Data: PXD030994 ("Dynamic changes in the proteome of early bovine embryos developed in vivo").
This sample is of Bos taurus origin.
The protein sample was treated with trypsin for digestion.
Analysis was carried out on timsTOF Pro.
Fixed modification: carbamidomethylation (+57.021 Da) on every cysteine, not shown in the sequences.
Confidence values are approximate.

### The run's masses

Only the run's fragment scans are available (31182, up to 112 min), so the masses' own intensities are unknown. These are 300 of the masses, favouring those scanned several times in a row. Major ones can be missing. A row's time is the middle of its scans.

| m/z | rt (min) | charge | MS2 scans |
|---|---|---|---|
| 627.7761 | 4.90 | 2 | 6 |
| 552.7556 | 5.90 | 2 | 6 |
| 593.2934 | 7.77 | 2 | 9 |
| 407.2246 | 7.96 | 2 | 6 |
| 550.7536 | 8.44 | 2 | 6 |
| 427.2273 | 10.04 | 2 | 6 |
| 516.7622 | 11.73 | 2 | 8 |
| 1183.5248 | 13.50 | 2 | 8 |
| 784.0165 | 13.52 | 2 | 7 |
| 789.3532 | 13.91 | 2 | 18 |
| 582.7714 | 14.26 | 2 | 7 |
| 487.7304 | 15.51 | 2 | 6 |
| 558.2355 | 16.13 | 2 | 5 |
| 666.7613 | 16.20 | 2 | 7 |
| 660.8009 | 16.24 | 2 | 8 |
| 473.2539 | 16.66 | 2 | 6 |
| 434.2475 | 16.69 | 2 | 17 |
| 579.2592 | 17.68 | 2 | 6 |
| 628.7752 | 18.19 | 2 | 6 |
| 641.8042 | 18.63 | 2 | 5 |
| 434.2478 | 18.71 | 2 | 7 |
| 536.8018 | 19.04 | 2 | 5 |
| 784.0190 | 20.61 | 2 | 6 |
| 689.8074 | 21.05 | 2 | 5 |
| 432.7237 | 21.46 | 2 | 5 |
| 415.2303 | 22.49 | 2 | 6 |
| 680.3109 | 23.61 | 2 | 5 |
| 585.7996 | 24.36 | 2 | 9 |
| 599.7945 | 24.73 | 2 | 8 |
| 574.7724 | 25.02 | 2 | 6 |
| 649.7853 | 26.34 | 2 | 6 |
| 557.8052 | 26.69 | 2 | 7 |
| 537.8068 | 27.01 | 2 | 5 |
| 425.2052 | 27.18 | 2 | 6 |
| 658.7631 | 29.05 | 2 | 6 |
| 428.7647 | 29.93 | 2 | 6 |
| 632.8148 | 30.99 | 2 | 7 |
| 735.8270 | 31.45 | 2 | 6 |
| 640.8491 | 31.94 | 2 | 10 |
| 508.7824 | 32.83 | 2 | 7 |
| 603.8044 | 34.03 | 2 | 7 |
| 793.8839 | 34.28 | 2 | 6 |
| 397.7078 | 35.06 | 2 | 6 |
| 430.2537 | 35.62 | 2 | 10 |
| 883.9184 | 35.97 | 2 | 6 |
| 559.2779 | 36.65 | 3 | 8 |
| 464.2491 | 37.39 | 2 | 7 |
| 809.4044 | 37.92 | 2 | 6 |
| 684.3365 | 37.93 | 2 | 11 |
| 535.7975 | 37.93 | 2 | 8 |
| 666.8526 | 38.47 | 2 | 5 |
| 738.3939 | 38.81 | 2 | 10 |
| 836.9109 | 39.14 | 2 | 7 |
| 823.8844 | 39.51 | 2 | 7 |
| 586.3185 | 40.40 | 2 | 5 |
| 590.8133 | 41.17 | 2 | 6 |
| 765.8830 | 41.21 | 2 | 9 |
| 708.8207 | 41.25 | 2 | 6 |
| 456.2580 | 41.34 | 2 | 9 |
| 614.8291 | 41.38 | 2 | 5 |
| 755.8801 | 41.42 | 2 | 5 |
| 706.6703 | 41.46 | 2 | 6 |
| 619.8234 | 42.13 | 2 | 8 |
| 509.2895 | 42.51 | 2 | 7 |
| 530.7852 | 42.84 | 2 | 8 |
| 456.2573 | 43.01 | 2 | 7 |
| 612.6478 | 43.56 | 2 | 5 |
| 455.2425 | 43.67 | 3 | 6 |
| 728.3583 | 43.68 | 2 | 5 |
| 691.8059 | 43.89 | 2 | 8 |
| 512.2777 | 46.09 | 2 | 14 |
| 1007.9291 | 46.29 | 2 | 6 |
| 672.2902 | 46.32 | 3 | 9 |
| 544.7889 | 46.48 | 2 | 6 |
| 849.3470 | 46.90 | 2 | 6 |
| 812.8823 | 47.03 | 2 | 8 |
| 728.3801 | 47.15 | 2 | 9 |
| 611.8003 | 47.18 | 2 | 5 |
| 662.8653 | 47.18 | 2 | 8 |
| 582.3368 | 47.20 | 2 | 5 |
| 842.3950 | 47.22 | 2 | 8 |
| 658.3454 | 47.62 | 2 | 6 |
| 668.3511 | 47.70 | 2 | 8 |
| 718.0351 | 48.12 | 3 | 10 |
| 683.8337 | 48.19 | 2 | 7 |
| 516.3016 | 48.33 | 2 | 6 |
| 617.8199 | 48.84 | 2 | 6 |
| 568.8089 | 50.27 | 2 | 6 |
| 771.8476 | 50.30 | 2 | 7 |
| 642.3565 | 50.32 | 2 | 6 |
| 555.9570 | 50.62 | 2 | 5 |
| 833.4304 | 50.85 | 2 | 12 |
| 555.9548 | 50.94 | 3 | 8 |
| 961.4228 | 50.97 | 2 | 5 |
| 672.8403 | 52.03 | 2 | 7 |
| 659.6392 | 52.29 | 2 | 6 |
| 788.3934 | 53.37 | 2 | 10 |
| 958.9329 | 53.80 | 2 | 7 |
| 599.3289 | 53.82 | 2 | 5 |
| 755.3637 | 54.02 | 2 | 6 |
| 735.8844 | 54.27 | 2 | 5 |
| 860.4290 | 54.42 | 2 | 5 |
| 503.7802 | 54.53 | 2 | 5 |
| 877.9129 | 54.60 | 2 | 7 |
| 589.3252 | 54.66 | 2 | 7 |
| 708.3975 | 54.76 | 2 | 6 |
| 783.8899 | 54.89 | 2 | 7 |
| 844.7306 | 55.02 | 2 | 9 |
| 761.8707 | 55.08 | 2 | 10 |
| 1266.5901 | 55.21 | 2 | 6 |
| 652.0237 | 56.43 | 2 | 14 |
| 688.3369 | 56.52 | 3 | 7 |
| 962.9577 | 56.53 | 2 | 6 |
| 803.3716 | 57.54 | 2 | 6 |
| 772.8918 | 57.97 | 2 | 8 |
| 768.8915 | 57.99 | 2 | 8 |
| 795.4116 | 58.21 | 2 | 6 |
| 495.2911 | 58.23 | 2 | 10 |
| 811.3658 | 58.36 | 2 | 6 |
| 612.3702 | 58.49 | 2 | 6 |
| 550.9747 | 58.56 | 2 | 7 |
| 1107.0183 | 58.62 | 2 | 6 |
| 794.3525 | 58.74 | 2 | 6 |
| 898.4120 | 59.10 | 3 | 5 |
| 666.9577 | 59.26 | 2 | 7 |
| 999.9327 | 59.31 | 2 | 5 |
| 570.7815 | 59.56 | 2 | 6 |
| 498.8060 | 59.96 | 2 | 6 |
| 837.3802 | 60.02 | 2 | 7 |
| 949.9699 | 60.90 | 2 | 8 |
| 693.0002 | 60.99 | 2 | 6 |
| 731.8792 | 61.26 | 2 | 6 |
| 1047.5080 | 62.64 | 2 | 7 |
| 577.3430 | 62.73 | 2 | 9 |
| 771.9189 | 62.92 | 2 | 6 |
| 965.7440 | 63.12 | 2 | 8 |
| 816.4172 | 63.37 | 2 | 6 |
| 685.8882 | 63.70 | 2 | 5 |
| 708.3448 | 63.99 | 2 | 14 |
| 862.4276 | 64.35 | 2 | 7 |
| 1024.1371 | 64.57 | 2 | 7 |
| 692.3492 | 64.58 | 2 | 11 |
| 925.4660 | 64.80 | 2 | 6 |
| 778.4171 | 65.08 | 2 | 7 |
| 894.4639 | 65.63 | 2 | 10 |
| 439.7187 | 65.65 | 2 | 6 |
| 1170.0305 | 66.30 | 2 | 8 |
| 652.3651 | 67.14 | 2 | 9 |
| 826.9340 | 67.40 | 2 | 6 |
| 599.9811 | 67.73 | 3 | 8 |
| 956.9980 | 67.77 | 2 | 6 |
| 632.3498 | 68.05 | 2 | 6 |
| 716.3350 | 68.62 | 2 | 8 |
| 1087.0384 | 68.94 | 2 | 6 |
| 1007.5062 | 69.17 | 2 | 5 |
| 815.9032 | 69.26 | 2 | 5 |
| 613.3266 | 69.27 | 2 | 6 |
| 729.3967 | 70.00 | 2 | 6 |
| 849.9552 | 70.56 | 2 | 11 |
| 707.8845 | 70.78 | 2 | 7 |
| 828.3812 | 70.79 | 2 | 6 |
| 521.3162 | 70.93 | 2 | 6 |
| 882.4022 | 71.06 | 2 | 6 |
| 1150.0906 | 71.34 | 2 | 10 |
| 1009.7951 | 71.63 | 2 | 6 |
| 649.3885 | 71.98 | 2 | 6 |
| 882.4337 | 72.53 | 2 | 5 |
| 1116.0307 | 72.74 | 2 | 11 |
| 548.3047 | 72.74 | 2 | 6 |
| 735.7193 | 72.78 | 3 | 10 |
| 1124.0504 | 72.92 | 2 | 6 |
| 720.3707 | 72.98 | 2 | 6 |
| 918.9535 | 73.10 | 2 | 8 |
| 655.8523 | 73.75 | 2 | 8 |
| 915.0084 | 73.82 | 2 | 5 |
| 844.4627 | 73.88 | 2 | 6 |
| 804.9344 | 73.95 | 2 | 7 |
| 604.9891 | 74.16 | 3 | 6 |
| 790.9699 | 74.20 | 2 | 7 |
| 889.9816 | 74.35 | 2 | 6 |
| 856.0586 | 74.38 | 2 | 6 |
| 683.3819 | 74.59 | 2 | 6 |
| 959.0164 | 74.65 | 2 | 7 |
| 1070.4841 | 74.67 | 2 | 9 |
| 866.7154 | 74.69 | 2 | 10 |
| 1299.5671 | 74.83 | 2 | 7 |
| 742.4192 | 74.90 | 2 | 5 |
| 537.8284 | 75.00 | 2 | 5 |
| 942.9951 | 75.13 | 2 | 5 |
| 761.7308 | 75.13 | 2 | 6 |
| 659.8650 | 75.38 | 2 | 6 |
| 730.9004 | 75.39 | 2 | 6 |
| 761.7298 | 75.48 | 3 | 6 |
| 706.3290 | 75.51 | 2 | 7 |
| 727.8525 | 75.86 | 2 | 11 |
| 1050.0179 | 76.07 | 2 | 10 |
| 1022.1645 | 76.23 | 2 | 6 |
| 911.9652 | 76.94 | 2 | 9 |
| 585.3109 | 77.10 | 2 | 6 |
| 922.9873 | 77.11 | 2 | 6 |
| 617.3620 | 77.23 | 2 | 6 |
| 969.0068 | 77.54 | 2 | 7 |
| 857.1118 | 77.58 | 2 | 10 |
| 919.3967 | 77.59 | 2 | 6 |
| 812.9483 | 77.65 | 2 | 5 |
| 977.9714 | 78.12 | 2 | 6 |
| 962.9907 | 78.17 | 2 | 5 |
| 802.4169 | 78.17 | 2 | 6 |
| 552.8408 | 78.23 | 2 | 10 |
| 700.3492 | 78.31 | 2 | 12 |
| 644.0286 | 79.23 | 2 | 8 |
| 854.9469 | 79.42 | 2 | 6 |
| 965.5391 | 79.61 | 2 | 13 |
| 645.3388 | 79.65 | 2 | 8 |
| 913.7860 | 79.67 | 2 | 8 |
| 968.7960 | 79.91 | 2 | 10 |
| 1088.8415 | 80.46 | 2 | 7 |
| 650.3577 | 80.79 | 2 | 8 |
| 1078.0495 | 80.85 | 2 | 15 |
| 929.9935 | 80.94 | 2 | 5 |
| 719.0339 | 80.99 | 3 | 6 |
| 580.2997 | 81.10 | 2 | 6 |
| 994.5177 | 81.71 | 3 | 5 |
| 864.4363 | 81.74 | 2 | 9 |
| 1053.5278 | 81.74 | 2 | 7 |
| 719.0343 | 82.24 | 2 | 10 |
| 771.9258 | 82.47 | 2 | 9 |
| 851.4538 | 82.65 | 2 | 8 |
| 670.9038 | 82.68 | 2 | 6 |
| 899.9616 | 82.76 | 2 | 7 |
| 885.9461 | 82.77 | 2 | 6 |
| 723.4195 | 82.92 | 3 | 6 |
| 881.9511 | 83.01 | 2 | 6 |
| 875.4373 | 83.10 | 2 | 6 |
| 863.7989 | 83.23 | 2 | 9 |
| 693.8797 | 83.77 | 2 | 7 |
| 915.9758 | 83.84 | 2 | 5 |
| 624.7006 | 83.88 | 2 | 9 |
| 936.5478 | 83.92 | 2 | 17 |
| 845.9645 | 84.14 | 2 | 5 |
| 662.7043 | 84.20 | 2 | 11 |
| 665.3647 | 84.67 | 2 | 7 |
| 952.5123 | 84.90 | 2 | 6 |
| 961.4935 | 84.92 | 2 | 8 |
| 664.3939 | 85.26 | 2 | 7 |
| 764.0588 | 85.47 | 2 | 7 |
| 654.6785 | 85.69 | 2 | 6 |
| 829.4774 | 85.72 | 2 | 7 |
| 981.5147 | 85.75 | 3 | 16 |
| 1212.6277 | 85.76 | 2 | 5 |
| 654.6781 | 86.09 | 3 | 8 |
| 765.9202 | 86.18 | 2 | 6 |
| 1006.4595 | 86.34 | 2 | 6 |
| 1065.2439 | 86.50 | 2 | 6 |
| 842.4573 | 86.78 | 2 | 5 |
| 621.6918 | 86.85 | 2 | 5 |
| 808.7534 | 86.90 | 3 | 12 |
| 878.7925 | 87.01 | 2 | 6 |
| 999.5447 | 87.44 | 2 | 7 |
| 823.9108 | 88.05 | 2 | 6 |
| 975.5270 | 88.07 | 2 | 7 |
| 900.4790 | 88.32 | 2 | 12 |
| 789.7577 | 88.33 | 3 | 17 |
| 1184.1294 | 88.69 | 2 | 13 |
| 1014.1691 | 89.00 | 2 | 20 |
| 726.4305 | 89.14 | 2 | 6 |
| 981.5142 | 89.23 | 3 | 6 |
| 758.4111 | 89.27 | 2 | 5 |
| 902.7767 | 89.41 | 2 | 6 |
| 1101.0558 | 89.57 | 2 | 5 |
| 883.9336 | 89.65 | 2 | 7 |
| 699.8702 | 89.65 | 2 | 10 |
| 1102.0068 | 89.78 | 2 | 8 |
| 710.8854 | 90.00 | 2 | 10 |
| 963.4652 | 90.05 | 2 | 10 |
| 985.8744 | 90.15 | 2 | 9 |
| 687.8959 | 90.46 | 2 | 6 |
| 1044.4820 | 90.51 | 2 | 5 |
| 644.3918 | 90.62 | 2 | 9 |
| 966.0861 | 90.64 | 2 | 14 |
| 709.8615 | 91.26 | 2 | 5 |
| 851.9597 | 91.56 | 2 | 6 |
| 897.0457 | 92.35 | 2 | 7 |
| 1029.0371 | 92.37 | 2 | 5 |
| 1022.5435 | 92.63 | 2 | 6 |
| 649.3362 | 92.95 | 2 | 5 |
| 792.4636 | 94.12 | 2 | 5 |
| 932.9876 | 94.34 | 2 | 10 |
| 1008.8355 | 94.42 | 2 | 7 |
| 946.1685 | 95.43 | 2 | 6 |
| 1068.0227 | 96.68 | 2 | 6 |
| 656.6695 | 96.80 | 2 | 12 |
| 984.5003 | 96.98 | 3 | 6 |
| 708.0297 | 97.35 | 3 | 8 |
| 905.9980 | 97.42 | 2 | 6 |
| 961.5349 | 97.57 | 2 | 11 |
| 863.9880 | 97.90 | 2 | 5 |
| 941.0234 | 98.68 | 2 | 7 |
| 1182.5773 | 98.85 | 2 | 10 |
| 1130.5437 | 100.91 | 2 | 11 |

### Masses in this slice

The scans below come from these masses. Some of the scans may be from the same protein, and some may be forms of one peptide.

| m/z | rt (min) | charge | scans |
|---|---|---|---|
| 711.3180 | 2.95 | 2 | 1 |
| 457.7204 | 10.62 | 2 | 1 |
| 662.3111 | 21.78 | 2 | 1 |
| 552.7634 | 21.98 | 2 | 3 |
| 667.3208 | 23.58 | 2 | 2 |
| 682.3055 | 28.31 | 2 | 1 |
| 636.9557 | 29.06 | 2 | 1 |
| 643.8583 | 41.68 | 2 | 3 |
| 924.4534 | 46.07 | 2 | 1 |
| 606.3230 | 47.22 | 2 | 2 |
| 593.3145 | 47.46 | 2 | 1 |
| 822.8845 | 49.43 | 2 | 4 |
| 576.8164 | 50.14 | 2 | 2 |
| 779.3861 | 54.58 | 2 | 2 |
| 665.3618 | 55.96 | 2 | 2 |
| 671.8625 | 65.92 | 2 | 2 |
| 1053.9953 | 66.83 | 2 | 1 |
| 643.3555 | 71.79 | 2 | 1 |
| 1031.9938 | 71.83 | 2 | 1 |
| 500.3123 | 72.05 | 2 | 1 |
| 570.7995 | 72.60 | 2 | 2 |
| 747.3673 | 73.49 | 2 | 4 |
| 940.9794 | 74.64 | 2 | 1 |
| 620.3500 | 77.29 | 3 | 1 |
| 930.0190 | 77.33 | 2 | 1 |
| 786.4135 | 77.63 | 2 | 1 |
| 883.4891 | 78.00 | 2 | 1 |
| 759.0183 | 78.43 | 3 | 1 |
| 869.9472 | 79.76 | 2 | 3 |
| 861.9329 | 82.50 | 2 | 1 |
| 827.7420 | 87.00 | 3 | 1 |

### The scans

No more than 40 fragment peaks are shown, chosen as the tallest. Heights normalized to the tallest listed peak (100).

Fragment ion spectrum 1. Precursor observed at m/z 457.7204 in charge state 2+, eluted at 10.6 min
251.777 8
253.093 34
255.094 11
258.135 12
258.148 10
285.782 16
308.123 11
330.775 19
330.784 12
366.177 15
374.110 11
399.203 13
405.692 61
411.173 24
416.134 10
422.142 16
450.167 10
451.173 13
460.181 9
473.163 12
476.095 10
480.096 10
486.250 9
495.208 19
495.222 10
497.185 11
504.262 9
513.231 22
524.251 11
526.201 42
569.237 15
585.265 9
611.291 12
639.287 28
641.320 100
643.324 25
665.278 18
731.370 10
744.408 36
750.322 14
Best hit: SWHDIEK
Estimated probability: 0.95
Lower-ranked matches: nothing close
From: Protein transport protein Sec23A (SEC23A, A2VDL8) (or a close relative)
Peak annotations:
* 641.320 = y5
* 405.692 = y6-NH3 2+
* 526.201 = b4
* 639.287 = b5
* 411.173 = b3
* 366.177 = HDI internal
* 750.322 = b6-H2O
* 611.291 = a5
* 486.250 = y4-H2O
* 504.262 = y4

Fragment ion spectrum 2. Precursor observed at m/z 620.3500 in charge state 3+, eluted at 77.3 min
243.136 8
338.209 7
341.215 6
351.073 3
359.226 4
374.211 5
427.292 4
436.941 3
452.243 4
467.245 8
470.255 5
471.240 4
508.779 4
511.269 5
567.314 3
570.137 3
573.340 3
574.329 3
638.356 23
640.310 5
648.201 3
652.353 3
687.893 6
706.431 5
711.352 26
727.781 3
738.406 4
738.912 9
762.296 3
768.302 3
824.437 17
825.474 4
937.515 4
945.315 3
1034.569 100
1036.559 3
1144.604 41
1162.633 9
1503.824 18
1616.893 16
Best hit: ELIEVLQPLIAEHQAR
Estimated probability: 0.99
Lower-ranked matches: nothing close
From: Tryptophan--tRNA ligase, cytoplasmic (WARS1, P17248)
Peak annotations:
* 1034.569 = y9
* 1144.604 = y10-H2O
* 711.352 = y6
* 638.356 = y11 2+
* 1503.824 = y13
* 824.437 = y7
* 1616.893 = y14
* 1162.633 = y10
* 467.245 = b4-H2O
* 243.136 = b2
* 338.209 = b3-H2O
* 341.215 = VLQ internal
* 687.893 = y12 2+
* 640.310 = y5
* 470.255 = EVLQ internal
* 511.269 = y4
* 374.211 = y3
* 937.515 = y8
* 508.779 = y9-H2O 2+
* 825.474 = b7

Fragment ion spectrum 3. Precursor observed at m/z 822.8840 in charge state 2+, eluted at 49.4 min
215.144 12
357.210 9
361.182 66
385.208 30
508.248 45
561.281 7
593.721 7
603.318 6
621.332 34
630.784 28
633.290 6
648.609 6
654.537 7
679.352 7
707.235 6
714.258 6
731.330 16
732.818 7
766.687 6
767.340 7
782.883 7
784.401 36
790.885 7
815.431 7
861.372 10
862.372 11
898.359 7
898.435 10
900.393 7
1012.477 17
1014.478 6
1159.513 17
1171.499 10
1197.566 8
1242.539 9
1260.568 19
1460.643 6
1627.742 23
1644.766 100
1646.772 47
Best hit: IAAETM(+15.99)NNYLFGER
Estimated probability: 0.99
Lower-ranked matches: nothing close
From: MKI67 FHA domain-interacting nucleolar phosphoprotein (NIFK, Q3SZM1)
Peak annotations:
* 1644.766 = prec
* 361.182 = y3
* 508.248 = y4
* 784.401 = y6
* 621.332 = y5
* 385.208 = b4
* 630.784 = y10 2+
* 1260.568 = y10
* 1159.513 = y9
* 1012.477 = y8
* 898.435 = y7
* 861.372 = b8
* 357.210 = a4
* 1242.539 = y10-H2O
* 790.885 = prec-CH4SO 2+
* 603.318 = y5-H2O
* 633.290 = b6
* 1460.643 = y12

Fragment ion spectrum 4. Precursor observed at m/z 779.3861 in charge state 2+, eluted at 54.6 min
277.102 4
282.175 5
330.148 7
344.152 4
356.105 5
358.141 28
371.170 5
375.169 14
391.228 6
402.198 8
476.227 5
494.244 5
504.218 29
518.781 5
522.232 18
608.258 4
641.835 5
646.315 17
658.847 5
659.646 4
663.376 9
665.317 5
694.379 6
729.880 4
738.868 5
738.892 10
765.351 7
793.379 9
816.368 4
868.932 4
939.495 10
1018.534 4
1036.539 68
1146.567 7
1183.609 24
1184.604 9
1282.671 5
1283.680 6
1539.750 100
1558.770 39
Best hit: QM(+15.99)VFPFESGKPFK
Estimated probability: 0.99
Lower-ranked matches: nothing close
From: Galectin (LGALS3, A6QLZ0)
Peak annotations:
* 1036.539 = y9
* 504.218 = b4-H2O
* 358.141 = b3-NH3
* 1183.609 = y10
* 522.232 = b4
* 646.315 = PFESGK internal
* 375.169 = b3
* 939.495 = y8
* 1184.604 = y10 M+1
* 663.376 = y6
* 402.198 = ESGK internal
* 1283.680 = y11 M+1
* 391.228 = y3
* 518.781 = y9 2+
* 641.835 = y11 2+
* 1282.671 = y11
* 1018.534 = y9-H2O

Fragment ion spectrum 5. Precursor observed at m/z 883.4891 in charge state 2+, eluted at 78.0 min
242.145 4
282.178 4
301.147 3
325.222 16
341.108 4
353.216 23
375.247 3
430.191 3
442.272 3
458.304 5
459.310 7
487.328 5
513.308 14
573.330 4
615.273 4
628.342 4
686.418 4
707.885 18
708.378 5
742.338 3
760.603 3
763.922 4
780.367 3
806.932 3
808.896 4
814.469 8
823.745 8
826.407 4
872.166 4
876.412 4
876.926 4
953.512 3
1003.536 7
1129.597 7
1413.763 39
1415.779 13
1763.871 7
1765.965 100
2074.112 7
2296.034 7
Best hit: APALPGSSTGLQLDGLIR
Estimated probability: 0.90
Lower-ranked matches: nothing close
From: Mediator of RNA polymerase II transcription subunit 16 (MED16, G5E6J3)
Peak annotations:
* 1765.965 = prec
* 1413.763 = y14
* 353.216 = b4
* 325.222 = a4
* 814.469 = y7
* 458.304 = y4
* 573.330 = y5
* 686.418 = y6
* 763.922 = y15 2+
* 282.178 = PAL internal
* 430.191 = PGSST internal

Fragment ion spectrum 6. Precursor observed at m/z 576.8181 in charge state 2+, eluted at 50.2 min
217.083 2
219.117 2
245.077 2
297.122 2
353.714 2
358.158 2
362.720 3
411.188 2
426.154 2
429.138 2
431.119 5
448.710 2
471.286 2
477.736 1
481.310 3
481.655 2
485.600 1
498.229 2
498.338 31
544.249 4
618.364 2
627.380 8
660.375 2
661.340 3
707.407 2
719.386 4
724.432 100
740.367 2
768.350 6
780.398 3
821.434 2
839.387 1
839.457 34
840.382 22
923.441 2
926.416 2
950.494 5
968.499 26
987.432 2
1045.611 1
Best hit: ALEDPEPLLR
Estimated probability: 0.99
Lower-ranked matches: nothing close
From: TRPM8 channel-associated factor 2 (TCAF2, A6QLU7)
Peak annotations:
* 724.432 = y6
* 839.457 = y7
* 498.338 = y4
* 968.499 = y8
* 627.380 = y5
* 950.494 = y8-H2O
* 362.720 = y6 2+
* 481.310 = y4-NH3
* 707.407 = y6-NH3
* 353.714 = y6-H2O 2+
* 411.188 = b4-H2O
* 245.077 = ED internal
* 217.083 = ED-CO internal
* 358.158 = LED internal

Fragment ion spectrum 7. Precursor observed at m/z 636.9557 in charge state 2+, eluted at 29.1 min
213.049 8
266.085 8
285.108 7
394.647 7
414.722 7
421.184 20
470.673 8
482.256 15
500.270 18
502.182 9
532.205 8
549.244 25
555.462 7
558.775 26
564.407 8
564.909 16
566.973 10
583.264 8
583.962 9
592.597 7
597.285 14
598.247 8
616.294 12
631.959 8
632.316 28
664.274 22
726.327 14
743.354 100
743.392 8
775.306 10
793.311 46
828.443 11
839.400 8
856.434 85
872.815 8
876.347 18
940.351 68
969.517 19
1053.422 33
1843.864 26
Best hit: no confident match
Part of the spectrum fits: KLEEDQIIM(+15.99)EDQNCK/3 at m/z 636.96, with y3 421.184, b4 500.270, y4 549.244, y5 664.274, b6 743.354, y6 793.311, y7 940.351

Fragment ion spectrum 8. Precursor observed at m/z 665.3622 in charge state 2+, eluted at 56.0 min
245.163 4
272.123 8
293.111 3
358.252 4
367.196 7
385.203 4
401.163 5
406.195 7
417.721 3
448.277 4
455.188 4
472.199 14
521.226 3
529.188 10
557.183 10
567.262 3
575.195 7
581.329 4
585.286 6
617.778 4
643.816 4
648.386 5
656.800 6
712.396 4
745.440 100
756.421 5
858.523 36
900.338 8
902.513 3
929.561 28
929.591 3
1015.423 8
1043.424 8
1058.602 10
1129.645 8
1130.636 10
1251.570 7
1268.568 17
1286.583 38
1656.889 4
Best hit: AEAEALPSLSITK
Estimated probability: 0.99
Lower-ranked matches: nothing close
From: 3'-phosphoadenosine 5'-phosphosulfate synthase 2 (PAPSS2, A0AAA9SQ55)
Peak annotations:
* 745.440 = y7
* 858.523 = y8
* 929.561 = y9
* 472.199 = b5
* 1058.602 = y10
* 1129.645 = y11
* 272.123 = b3
* 585.286 = b6
* 401.163 = b4
* 648.386 = y6
* 448.277 = y4
* 385.203 = AEAL internal

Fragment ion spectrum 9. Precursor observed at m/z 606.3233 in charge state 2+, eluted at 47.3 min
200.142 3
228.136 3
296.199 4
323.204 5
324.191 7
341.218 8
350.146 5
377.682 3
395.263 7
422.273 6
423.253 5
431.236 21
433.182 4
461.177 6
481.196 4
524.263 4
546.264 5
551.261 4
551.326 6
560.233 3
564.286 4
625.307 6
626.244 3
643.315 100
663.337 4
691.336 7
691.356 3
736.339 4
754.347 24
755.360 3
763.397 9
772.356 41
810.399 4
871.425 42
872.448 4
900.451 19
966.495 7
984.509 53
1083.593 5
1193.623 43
Best hit: QVLVEPDHFK
Estimated probability: 0.99
Lower-ranked matches: nothing close
From: Galectin (LGALS3, A6QLZ0)
Peak annotations:
* 643.315 = y5
* 984.509 = y8
* 871.425 = y7
* 772.356 = y6
* 754.347 = y6-H2O
* 431.236 = y3
* 900.451 = b8-H2O
* 763.397 = b7-H2O
* 341.218 = b3
* 966.495 = y8-H2O
* 324.191 = b3-NH3
* 422.273 = b4-H2O
* 625.307 = y5-H2O
* 423.253 = b4-NH3
* 323.204 = b3-H2O
* 546.264 = y4
* 350.146 = PDH internal
* 524.263 = b9-H2O 2+
* 377.682 = y6-H2O 2+
* 200.142 = a2
* 228.136 = b2

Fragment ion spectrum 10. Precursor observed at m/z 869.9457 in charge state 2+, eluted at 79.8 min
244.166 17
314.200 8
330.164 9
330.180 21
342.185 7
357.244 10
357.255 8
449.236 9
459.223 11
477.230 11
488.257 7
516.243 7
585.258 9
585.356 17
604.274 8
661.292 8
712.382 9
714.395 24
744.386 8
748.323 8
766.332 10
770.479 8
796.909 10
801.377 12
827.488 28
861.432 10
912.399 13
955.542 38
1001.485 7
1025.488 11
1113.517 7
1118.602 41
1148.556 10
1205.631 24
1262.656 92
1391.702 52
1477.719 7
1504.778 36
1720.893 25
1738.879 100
Best hit: FSIEGSYQLEEVLPK
Estimated probability: 0.99
Lower-ranked matches: nothing close
From: Plasma serine protease inhibitor (SERPINA5, Q9N2I2)
Peak annotations:
* 1738.879 = prec
* 1262.656 = y11
* 1391.702 = y12
* 1118.602 = y9
* 955.542 = y8
* 1504.778 = y13
* 827.488 = y7
* 714.395 = y6
* 1205.631 = y10
* 330.180 = b3-H2O
* 585.356 = y5
* 244.166 = y2
* 912.399 = b8
* 477.230 = b4
* 459.223 = b4-H2O
* 1025.488 = b9
* 357.244 = y3
* 766.332 = b7-H2O
* 861.432 = prec-NH3 2+
* 330.164 = SIE internal
* 449.236 = a4
* 744.386 = y13-NH3 2+
* 1477.719 = b13-H2O
* 516.243 = b5-H2O

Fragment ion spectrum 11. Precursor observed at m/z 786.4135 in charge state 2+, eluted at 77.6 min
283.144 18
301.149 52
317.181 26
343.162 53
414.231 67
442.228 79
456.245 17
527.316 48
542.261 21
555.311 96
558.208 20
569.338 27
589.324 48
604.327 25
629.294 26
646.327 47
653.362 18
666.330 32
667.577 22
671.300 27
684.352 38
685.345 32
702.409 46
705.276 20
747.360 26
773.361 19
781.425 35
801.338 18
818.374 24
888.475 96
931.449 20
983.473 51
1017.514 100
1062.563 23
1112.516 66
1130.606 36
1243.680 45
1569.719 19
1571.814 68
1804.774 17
Best hit: GDGVLLEGELLDVSR
Estimated probability: 0.90
Lower-ranked matches: nothing close
From: Arpin (ARPIN, Q17QU3)
Peak annotations:
* 1017.514 = y9
* 555.311 = b6
* 888.475 = y8
* 442.228 = b5
* 1571.814 = prec
* 414.231 = a5
* 527.316 = a6
* 589.324 = y5
* 702.409 = y6
* 1243.680 = y11
* 684.352 = b7
* 1130.606 = y10

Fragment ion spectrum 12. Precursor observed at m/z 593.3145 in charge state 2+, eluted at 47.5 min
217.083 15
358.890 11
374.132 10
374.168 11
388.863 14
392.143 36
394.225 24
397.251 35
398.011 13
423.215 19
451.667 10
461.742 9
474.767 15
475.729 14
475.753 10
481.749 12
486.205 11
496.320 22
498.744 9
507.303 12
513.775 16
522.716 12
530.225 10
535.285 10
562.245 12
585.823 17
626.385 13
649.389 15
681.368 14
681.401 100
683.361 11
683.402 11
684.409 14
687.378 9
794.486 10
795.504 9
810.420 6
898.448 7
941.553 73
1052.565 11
Best hit: DEFLGQVHLK
Estimated probability: 0.99
Lower-ranked matches: nothing close
From: Calpain-5 (CAPN5, F1MQD1)
Peak annotations:
* 681.401 = y6
* 941.553 = y8
* 392.143 = b3
* 397.251 = y3
* 496.320 = y4
* 217.083 = a2
* 562.245 = b5
* 374.132 = b3-H2O
* 794.486 = y7

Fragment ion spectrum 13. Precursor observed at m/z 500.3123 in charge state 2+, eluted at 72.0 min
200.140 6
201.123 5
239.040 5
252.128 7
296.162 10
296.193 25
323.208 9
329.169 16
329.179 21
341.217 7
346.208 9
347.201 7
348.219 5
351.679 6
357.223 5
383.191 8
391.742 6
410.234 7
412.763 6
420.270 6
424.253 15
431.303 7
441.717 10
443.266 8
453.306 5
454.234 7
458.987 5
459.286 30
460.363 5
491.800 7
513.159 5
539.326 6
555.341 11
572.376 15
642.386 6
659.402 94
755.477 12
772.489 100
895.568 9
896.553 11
Best hit: NLLSLLQAK
Estimated probability: 0.99
Lower-ranked matches: nothing close
From: Gastrin-releasing peptide (GRP, Q863C3)
Peak annotations:
* 772.489 = y7
* 659.402 = y6
* 459.286 = y4
* 329.179 = y3-NH3
* 572.376 = y5
* 755.477 = y7-NH3
* 555.341 = y5-NH3
* 323.208 = b3-H2O
* 346.208 = y3
* 410.234 = b4-H2O
* 491.800 = prec-NH3 2+
* 341.217 = b3
* 200.140 = a2
* 642.386 = y6-NH3
* 201.123 = y2-NH3

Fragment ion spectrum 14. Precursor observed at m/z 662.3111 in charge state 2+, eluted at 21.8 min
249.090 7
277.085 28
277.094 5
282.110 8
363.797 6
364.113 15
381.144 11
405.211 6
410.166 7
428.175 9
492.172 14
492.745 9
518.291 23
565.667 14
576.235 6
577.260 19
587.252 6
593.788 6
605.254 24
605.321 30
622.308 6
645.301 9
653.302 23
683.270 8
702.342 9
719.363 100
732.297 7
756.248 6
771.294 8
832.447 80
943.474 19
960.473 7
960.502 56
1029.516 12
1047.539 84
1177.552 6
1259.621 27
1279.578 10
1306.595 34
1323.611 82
Best hit: M(+15.99)ESQINSLETR
Estimated probability: 0.99
Lower-ranked matches: nothing close
From: Transposase (Q1L836)
Peak annotations:
* 719.363 = y6
* 1047.539 = y9
* 1323.611 = prec
* 832.447 = y7
* 960.502 = y8
* 605.321 = y5
* 277.085 = b2
* 605.254 = b5
* 518.291 = y4
* 653.302 = prec-H2O 2+
* 577.260 = a5
* 943.474 = y8-NH3
* 364.113 = b3
* 492.172 = b4
* 1029.516 = y9-H2O
* 702.342 = y6-NH3
* 428.175 = b4-CH4SO
* 249.090 = a2
* 587.252 = b5-H2O
* 405.211 = y3

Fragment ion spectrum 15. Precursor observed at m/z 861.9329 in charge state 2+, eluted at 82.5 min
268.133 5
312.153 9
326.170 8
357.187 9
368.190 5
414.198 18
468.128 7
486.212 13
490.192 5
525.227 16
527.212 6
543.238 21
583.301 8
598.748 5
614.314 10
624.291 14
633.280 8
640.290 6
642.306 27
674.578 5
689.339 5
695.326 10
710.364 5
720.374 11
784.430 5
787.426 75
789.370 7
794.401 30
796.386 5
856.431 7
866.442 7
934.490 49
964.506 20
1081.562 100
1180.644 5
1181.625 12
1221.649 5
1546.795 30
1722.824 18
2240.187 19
Best hit: EGVQEVFFPSDLSLR
Estimated probability: 0.90
Lower-ranked matches: nothing close
From: Grainyhead like transcription factor 1 (GRHL1, F6QUX2)
Peak annotations:
* 1081.562 = y9
* 787.426 = y7
* 934.490 = y8
* 642.306 = b6
* 543.238 = b5
* 414.198 = b4
* 525.227 = b5-H2O
* 624.291 = b6-H2O
* 614.314 = a6
* 789.370 = b7
* 1180.644 = y10
* 710.364 = y12-H2O 2+
Likely also present: SSPDLTGVVAVYEDLR/2 at m/z 860.94, with y6 794.401, b9 856.431, y8 964.506, y14 1546.795

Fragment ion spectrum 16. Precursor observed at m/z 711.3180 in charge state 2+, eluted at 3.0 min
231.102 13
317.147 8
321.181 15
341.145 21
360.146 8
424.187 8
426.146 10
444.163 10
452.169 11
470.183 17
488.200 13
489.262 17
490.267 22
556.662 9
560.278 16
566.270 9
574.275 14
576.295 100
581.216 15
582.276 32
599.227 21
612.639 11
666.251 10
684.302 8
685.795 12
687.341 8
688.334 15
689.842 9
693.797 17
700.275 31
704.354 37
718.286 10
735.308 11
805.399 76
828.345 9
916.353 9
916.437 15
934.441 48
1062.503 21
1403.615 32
Best hit: EETQETQSPASSK
Estimated probability: 0.99
Lower-ranked matches: nothing close
From: MKI67 FHA domain-interacting nucleolar phosphoprotein (NIFK, Q3SZM1)
Peak annotations:
* 576.295 = y6
* 805.399 = y8
* 934.441 = y9
* 704.354 = y7
* 582.276 = y11 2+
* 700.275 = b6-H2O
* 599.227 = b5-H2O
* 1062.503 = y10
* 470.183 = b4-H2O
* 489.262 = y5
* 321.181 = y3
* 916.437 = y9-H2O
* 488.200 = b4
* 718.286 = b6
* 828.345 = b7-H2O
* 916.353 = b8-NH3
* 317.147 = TQS internal

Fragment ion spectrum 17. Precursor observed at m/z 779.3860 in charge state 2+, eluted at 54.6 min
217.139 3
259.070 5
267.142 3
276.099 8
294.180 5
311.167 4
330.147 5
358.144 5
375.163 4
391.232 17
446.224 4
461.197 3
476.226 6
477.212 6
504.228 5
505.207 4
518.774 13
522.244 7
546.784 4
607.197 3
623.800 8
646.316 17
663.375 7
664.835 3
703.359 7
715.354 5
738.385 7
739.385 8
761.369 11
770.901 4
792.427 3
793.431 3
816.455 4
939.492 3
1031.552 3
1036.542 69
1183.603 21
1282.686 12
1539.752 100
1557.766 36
The same precursor as scan 4 and at about the same time. Recurring here: that scan's b4, y3, y6, y8, y9, y9 2+, y10 and y11.
Best hit: QM(+15.99)VFPFESGKPFK
Estimated probability: 0.99
Lower-ranked matches: nothing close
From: Galectin (LGALS3, A6QLZ0)
Peak annotations:
* 1036.542 = y9
* 1557.766 = prec
* 1183.603 = y10
* 391.232 = y3
* 646.316 = PFESGK internal
* 518.774 = y9 2+
* 1282.686 = y11
* 623.800 = b11-H2O 2+
* 276.099 = b2
* 663.375 = y6
* 522.244 = b4
* 504.228 = b4-H2O
* 358.144 = b3-NH3
* 259.070 = b2-NH3
* 294.180 = y2
* 715.354 = y12 2+
* 375.163 = b3
* 505.207 = b4-NH3
* 792.427 = y7
* 939.492 = y8

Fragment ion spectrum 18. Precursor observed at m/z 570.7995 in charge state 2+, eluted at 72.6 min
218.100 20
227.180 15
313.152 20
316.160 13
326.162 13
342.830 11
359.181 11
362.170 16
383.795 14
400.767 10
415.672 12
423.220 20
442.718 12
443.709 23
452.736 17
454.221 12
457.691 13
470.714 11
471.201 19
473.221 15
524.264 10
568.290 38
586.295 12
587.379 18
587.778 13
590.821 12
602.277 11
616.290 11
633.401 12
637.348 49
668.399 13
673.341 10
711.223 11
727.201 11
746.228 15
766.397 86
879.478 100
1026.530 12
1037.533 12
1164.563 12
Best hit: NFLELTEFK
Estimated probability: 0.99
Lower-ranked matches: nothing close
From: V-type proton ATPase subunit a (ATP6V0A4, E1BGJ7)
Peak annotations:
* 879.478 = y7
* 766.397 = y6
* 637.348 = y5
* 423.220 = y3
* 473.221 = ELTE internal
* 1026.530 = y8
* 524.264 = y4

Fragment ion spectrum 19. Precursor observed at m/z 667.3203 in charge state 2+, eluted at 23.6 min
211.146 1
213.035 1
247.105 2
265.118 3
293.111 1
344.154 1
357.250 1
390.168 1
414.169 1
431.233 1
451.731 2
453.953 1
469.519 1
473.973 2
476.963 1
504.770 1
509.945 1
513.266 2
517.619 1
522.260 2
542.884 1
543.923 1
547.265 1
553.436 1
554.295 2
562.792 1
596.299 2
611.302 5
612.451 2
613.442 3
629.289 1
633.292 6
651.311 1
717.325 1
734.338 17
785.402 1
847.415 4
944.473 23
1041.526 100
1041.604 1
Best hit: EYPPITSDQQR
Estimated probability: 0.99
Lower-ranked matches: nothing close
From: Occludin (OCLN, A2VE81)
Peak annotations:
* 1041.526 = y9
* 944.473 = y8
* 734.338 = y6
* 633.292 = y5
* 611.302 = PPITSD internal
* 847.415 = y7
* 265.118 = a2
* 293.111 = b2
* 431.233 = y3
* 390.168 = b3

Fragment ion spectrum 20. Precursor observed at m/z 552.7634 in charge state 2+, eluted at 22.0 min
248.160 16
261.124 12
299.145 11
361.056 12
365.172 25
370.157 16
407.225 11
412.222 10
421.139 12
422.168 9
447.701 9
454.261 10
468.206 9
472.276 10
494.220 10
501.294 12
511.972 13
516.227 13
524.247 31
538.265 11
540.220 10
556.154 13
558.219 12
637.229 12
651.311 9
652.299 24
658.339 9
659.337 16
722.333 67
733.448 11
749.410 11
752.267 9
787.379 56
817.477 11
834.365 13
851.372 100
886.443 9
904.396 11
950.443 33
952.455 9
Best hit: GPVEADELM(+15.99)K
Estimated probability: 0.99
Lower-ranked matches: nothing close
From: Glucose-6-phosphate 1-dehydrogenase (G6PD, A0AAA9SCJ6)
Peak annotations:
* 851.372 = y7
* 722.333 = y6
* 787.379 = y7-CH4SO
* 950.443 = y8
* 524.247 = y9 2+
* 365.172 = b4-H2O
* 834.365 = y7-NH3
* 407.225 = y3
* 472.276 = y4-CH4SO
* 886.443 = y8-CH4SO
* 651.311 = y5

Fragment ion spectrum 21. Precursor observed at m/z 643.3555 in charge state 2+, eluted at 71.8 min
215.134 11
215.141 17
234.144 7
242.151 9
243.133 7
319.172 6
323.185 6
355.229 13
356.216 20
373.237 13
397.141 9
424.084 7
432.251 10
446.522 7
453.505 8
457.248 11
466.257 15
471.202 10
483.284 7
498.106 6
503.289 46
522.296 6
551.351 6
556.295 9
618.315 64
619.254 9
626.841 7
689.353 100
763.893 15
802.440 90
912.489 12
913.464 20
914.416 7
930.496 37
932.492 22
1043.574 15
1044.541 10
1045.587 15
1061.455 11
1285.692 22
Best hit: ELLQLADALGSR
Estimated probability: 0.99
Lower-ranked matches: nothing close
From: Uridine 5'-monophosphate synthase (UMPS, P31754)
Peak annotations:
* 689.353 = y7
* 802.440 = y8
* 618.315 = y6
* 503.289 = y5
* 930.496 = y9
* 913.464 = y9-NH3
* 356.216 = b3
* 215.141 = a2
* 466.257 = b4-H2O
* 1043.574 = y10
* 912.489 = y9-H2O
* 432.251 = y4
* 242.151 = LQ internal
* 243.133 = b2
* 319.172 = y3
* 522.296 = y10 2+

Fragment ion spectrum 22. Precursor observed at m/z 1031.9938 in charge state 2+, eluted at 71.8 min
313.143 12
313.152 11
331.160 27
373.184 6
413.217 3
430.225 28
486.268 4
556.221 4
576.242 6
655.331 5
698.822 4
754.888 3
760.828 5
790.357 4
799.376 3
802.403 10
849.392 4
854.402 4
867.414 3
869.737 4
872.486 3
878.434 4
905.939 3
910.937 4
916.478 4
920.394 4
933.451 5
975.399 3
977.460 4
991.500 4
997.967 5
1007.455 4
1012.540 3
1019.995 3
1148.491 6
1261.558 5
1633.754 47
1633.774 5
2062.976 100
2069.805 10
Best hit: TTQVPQFILDDCIQNDR
Estimated probability: 0.90
Lower-ranked matches: nothing close
From: ATP-dependent RNA helicase A (DHX9, Q28141)
Peak annotations:
* 2062.976 = prec
* 1633.754 = y13
* 430.225 = b4
* 331.160 = b3
* 313.152 = b3-H2O
* 802.403 = b7
* 1148.491 = y9
* 373.184 = PQF internal
* 655.331 = b6
* 1261.558 = y10
* 920.394 = y7
* 486.268 = PQFI internal

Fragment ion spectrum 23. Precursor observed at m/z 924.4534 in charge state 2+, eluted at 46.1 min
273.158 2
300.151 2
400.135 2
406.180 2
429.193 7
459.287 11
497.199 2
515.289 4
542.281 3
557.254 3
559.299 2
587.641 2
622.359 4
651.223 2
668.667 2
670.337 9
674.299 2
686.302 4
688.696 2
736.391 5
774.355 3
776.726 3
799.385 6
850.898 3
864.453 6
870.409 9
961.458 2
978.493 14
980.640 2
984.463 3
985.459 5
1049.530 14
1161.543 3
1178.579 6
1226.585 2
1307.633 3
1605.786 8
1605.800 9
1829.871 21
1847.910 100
Best hit: LEGELQEANQNYQALK
Estimated probability: 0.99
Lower-ranked matches: nothing close
From: V-type proton ATPase subunit a (ATP6V0A4, E1BGJ7)
Peak annotations:
* 1847.910 = prec
* 978.493 = y8
* 1049.530 = y9
* 459.287 = y4
* 670.337 = b6
* 870.409 = b8
* 1605.786 = y14
* 429.193 = b4
* 1178.579 = y10
* 799.385 = b7
* 864.453 = y7
* 736.391 = y6
* 622.359 = y5
* 542.281 = b5
* 984.463 = b9
* 1161.543 = y10-NH3
* 961.458 = y8-NH3
* 1226.585 = b11
* 300.151 = b3

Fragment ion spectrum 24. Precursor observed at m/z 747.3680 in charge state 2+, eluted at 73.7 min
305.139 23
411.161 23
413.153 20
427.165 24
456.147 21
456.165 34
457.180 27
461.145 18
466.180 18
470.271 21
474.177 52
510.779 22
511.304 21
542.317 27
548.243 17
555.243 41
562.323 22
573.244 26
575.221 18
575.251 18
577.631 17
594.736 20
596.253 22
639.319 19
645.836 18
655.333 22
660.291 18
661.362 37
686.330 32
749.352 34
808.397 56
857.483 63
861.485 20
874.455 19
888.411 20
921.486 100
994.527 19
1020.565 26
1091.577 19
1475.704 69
Best hit: EGTDAVIM(+15.99)MLQAAK
Estimated probability: 0.85
Lower-ranked matches: nothing close
From: Isoleucine--tRNA ligase, mitochondrial (IARS2, G3MWG4)
Peak annotations:
* 921.486 = y8
* 857.483 = y8-CH4SO
* 808.397 = y7
* 474.177 = b5
* 555.243 = b6-H2O
* 661.362 = y6
* 456.165 = b5-H2O
* 686.330 = b7
* 573.244 = b6
* 510.779 = y9 2+
* 1091.577 = y10

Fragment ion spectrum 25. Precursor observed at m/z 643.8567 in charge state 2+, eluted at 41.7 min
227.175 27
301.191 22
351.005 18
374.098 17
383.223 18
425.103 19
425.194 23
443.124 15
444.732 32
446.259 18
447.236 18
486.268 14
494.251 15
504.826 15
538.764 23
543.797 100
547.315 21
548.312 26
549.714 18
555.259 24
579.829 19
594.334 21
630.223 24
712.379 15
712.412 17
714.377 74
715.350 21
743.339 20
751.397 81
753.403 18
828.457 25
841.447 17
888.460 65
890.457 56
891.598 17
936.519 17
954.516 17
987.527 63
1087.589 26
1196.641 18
Best hit: TVVVHGFTLGEK
Estimated probability: 0.99
Lower-ranked matches: nothing close
From: Isoleucine--tRNA ligase, mitochondrial (IARS2, G3MWG4)
Peak annotations:
* 543.797 = y10 2+
* 751.397 = y7
* 888.460 = y8
* 987.527 = y9
* 444.732 = y8 2+
* 547.315 = y5
* 446.259 = y4
* 841.447 = b8
* 936.519 = b9-H2O

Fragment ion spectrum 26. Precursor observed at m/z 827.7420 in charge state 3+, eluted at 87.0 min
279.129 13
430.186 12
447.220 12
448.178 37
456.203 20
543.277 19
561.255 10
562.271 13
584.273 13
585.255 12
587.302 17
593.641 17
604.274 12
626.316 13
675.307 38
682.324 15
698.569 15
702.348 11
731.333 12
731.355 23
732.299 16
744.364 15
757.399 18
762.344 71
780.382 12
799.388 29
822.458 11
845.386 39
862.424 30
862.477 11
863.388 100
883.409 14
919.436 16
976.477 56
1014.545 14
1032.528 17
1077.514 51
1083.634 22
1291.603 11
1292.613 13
Best hit: NFGEISTLGISGDITLTSASHTM(+15.99)I
Estimated probability: 0.90
Lower-ranked matches: nothing close
From: Galectin (LGALS3, A6QLZ0)
Peak annotations:
* 863.388 = y8
* 762.344 = y7
* 976.477 = y9
* 1077.514 = y10
* 845.386 = y8-H2O
* 675.307 = y6
* 448.178 = b4
* 862.424 = b8
* 799.388 = y8-CH4SO
* 1032.528 = b10
* 919.436 = b9
* 1292.613 = b13 M+1
* 604.274 = y5
* 731.333 = b7-H2O
* 447.220 = FGEI internal
* 1291.603 = b13
* 561.255 = b5

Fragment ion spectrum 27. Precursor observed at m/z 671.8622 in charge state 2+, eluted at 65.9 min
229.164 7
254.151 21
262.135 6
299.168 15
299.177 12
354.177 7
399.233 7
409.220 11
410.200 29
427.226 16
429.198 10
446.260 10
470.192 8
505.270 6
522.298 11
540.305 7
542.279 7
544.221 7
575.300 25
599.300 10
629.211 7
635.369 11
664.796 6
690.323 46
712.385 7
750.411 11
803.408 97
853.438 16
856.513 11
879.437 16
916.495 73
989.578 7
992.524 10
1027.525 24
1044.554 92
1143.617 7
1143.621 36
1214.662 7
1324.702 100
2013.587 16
Best hit: QAVQILDELADK
Estimated probability: 0.99
Lower-ranked matches: nothing close
From: Endophilin-A2 (SH3GL1, Q2KJA1)
Peak annotations:
* 803.408 = y7
* 1044.554 = y9
* 916.495 = y8
* 690.323 = y6
* 1143.621 = y10
* 410.200 = b4-NH3
* 575.300 = y5
* 1027.525 = y9-NH3
* 427.226 = b4
* 879.437 = b8-H2O
* 299.168 = b3
* 409.220 = b4-H2O
* 522.298 = b5-H2O
* 750.411 = b7-H2O
* 446.260 = y4
* 992.524 = b9-H2O
* 429.198 = DELA internal
* 540.305 = b5
* 1214.662 = y11
* 399.233 = a4
* 262.135 = y2

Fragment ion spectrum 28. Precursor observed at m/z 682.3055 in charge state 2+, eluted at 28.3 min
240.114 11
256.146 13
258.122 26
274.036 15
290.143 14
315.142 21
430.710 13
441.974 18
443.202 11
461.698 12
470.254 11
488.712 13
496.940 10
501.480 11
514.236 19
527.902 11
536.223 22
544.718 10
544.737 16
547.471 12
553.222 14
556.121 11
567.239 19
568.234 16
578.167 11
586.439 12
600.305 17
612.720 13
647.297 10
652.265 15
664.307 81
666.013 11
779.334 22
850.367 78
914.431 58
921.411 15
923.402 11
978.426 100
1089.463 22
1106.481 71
Best hit: AWQGAADGGLM(+15.99)DR
Estimated probability: 0.99
Lower-ranked matches: nothing close
From: Scaffold attachment factor B (SAFB, A0AAF6DM79)
Peak annotations:
* 978.426 = y10
* 664.307 = y6
* 850.367 = y8
* 1106.481 = y11
* 914.431 = y10-CH4SO
* 258.122 = b2
* 1089.463 = y11-NH3
* 779.334 = y7
* 315.142 = WQ internal
* 514.236 = b5
* 600.305 = y6-CH4SO
* 544.737 = y11-H2O 2+
* 921.411 = y9
* 290.143 = y2
* 240.114 = b2-H2O
* 443.202 = b4

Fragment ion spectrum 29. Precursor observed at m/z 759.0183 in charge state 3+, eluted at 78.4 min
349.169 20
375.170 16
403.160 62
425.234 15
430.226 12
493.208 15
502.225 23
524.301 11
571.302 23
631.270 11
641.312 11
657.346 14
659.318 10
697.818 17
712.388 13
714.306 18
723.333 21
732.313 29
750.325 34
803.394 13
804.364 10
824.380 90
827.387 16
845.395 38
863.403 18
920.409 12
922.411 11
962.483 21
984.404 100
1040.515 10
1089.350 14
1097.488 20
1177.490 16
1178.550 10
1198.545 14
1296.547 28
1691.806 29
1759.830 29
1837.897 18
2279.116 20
Best hit: EYQVETIVDTLCTNM(+15.99)LSDK
Estimated probability: 0.99
Lower-ranked matches: nothing close
From: Cullin-associated NEDD8-dissociated protein 1 (CAND1, A7MBJ5)
Peak annotations:
* 984.404 = y8
* 824.380 = y7
* 403.160 = b3-H2O
* 845.395 = b7-H2O
* 750.325 = b6
* 732.313 = b6-H2O
* 1691.806 = y15-CH4SO
* 1296.547 = y11-NH3
* 502.225 = b4-H2O
* 723.333 = y6
* 962.483 = b8
* 1097.488 = y9
* 349.169 = y3
* 863.403 = b7
* 697.818 = y12-H2O 2+
* 1198.545 = y10
* 920.409 = y8-CH4SO
* 631.270 = b5-H2O
* 1178.550 = b10

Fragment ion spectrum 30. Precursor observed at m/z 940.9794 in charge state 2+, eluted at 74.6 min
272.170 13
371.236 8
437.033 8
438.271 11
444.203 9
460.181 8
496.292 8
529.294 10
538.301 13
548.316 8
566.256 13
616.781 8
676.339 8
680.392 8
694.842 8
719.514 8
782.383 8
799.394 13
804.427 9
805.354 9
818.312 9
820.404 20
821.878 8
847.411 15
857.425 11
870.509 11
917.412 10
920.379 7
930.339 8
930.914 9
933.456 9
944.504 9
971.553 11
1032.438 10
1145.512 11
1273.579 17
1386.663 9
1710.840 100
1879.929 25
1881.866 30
Best hit: GLPLNIQIDTYSYNNR
Estimated probability: 0.90
Lower-ranked matches: nothing close
From: Grainyhead like transcription factor 1 (GRHL1, F6QUX2)
Peak annotations:
* 1710.840 = y14
* 1273.579 = y10
* 847.411 = y14-NH3 2+
* 1145.512 = y9
* 438.271 = LPLN internal
* 917.412 = y7
* 1032.438 = y8
* 1386.663 = y11

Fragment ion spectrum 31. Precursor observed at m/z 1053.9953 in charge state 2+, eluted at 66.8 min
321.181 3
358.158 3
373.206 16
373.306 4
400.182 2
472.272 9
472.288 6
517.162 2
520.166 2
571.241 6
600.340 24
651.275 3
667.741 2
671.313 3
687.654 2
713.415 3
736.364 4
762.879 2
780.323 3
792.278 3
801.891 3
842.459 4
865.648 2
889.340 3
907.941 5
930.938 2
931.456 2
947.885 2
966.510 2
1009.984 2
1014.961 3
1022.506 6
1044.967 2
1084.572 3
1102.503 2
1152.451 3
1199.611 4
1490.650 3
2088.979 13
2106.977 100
Best hit: FLEDQM(+15.99)QDEIEIQVPEK
Estimated probability: 0.99
Lower-ranked matches: nothing close
From: V-type proton ATPase subunit a (ATP6V0A4, E1BGJ7)
Peak annotations:
* 2106.977 = prec
* 600.340 = y5
* 373.206 = y3
* 472.272 = y4
* 842.459 = y7
* 1199.611 = y10
* 1084.572 = y9
* 713.415 = y6
* 780.323 = b6
* 1152.451 = b9
* 358.158 = LED internal
* 801.891 = y13 2+
* 1490.650 = b12-NH3
* 520.166 = EDQM(+15.99) internal

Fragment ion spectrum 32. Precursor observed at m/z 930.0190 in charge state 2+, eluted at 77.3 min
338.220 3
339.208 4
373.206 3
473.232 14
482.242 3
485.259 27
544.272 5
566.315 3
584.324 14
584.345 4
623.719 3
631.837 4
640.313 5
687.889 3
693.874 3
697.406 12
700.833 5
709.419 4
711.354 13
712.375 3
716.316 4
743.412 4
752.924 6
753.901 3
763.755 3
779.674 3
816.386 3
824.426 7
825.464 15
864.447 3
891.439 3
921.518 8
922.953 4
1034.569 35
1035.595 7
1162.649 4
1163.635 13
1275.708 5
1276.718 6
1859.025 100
Same neutral mass as scan 2, at another charge and at about the same time. Recurring here: that scan's b7, y5, y6, y7, y9, y10 and y12 2+.
Best hit: ELIEVLQPLIAEHQAR
Estimated probability: 0.99
Lower-ranked matches: nothing close
From: Tryptophan--tRNA ligase, cytoplasmic (WARS1, P17248)
Peak annotations:
* 1859.025 = prec
* 1034.569 = y9
* 485.259 = b4
* 825.464 = b7
* 584.324 = b5
* 711.354 = y6
* 697.406 = b6
* 921.518 = prec-NH3 2+
* 824.426 = y7
* 1035.595 = b9
* 1276.718 = y11 M+1
* 640.313 = y5
* 1275.708 = y11
* 1162.649 = y10
* 743.412 = b13 2+
* 687.889 = y12 2+
* 566.315 = b5-H2O

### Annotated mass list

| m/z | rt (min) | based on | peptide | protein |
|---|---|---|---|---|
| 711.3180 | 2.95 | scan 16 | EETQETQSPASSK | NIFK |
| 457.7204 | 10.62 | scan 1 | SWHDIEK | SEC23A (or a close relative) |
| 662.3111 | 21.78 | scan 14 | M(+15.99)ESQINSLETR | Transposase (Q1L836) |
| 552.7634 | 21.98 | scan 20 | GPVEADELM(+15.99)K | G6PD |
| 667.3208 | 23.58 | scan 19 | EYPPITSDQQR | OCLN |
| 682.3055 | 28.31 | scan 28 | AWQGAADGGLM(+15.99)DR | SAFB |
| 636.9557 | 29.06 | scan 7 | unknown | - |
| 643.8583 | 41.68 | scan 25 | TVVVHGFTLGEK | IARS2 |
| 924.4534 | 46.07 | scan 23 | LEGELQEANQNYQALK | ATP6V0A4 |
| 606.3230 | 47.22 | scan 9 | QVLVEPDHFK | LGALS3 |
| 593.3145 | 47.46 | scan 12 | DEFLGQVHLK | CAPN5 |
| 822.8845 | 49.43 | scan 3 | IAAETM(+15.99)NNYLFGER | NIFK |
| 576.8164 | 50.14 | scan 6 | ALEDPEPLLR | TCAF2 |
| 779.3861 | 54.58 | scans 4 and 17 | QM(+15.99)VFPFESGKPFK | LGALS3 |
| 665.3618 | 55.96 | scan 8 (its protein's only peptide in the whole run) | AEAEALPSLSITK | PAPSS2 (rests on one peptide) |
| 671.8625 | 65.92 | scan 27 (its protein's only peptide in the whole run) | QAVQILDELADK | SH3GL1 (rests on one peptide) |
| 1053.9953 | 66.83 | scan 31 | FLEDQM(+15.99)QDEIEIQVPEK | ATP6V0A4 |
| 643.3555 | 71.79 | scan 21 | ELLQLADALGSR | UMPS |
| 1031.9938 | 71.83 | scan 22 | TTQVPQFILDDCIQNDR | DHX9 |
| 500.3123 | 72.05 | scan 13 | NLLSLLQAK | GRP |
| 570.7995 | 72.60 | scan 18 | NFLELTEFK | ATP6V0A4 |
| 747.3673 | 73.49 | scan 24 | EGTDAVIM(+15.99)MLQAAK | IARS2 |
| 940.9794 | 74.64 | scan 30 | GLPLNIQIDTYSYNNR | GRHL1 |
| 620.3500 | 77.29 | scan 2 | ELIEVLQPLIAEHQAR | WARS1 |
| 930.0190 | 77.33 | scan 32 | ELIEVLQPLIAEHQAR | WARS1 |
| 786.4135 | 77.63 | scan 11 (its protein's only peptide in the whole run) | GDGVLLEGELLDVSR | ARPIN (rests on one peptide) |
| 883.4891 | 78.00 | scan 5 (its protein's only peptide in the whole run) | APALPGSSTGLQLDGLIR | MED16 (rests on one peptide) |
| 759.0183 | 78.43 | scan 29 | EYQVETIVDTLCTNM(+15.99)LSDK | CAND1 |
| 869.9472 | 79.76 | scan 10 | FSIEGSYQLEEVLPK | SERPINA5 |
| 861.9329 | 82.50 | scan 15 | EGVQEVFFPSDLSLR | GRHL1 |
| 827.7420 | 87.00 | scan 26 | NFGEISTLGISGDITLTSASHTM(+15.99)I | LGALS3 |

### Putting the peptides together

- Scans 3 and 16: 2 peptides of MKI67 FHA domain-interacting nucleolar phosphoprotein (NIFK, Q3SZM1). These scans cover residues 101-114 and 275-287 of its 296 residues.
- Scans 4, 9, 17 and 26: 3 peptides of Galectin (LGALS3, A6QLZ0). These scans cover residues 202-214, 216-225 and 242-265 of its 265 residues.
- Scans 15 and 30: 2 peptides of Grainyhead like transcription factor 1 (GRHL1, F6QUX2). These scans cover residues 285-299 and 456-471 of its 696 residues.
- Scans 18, 23 and 31: 3 peptides of V-type proton ATPase subunit a (ATP6V0A4, E1BGJ7). These scans cover residues 67-83, 103-118 and 120-128 of its 834 residues.
- Scans 24 and 25: 2 peptides of Isoleucine--tRNA ligase, mitochondrial (IARS2, G3MWG4). These scans cover residues 438-451 and 650-661 of its 1012 residues.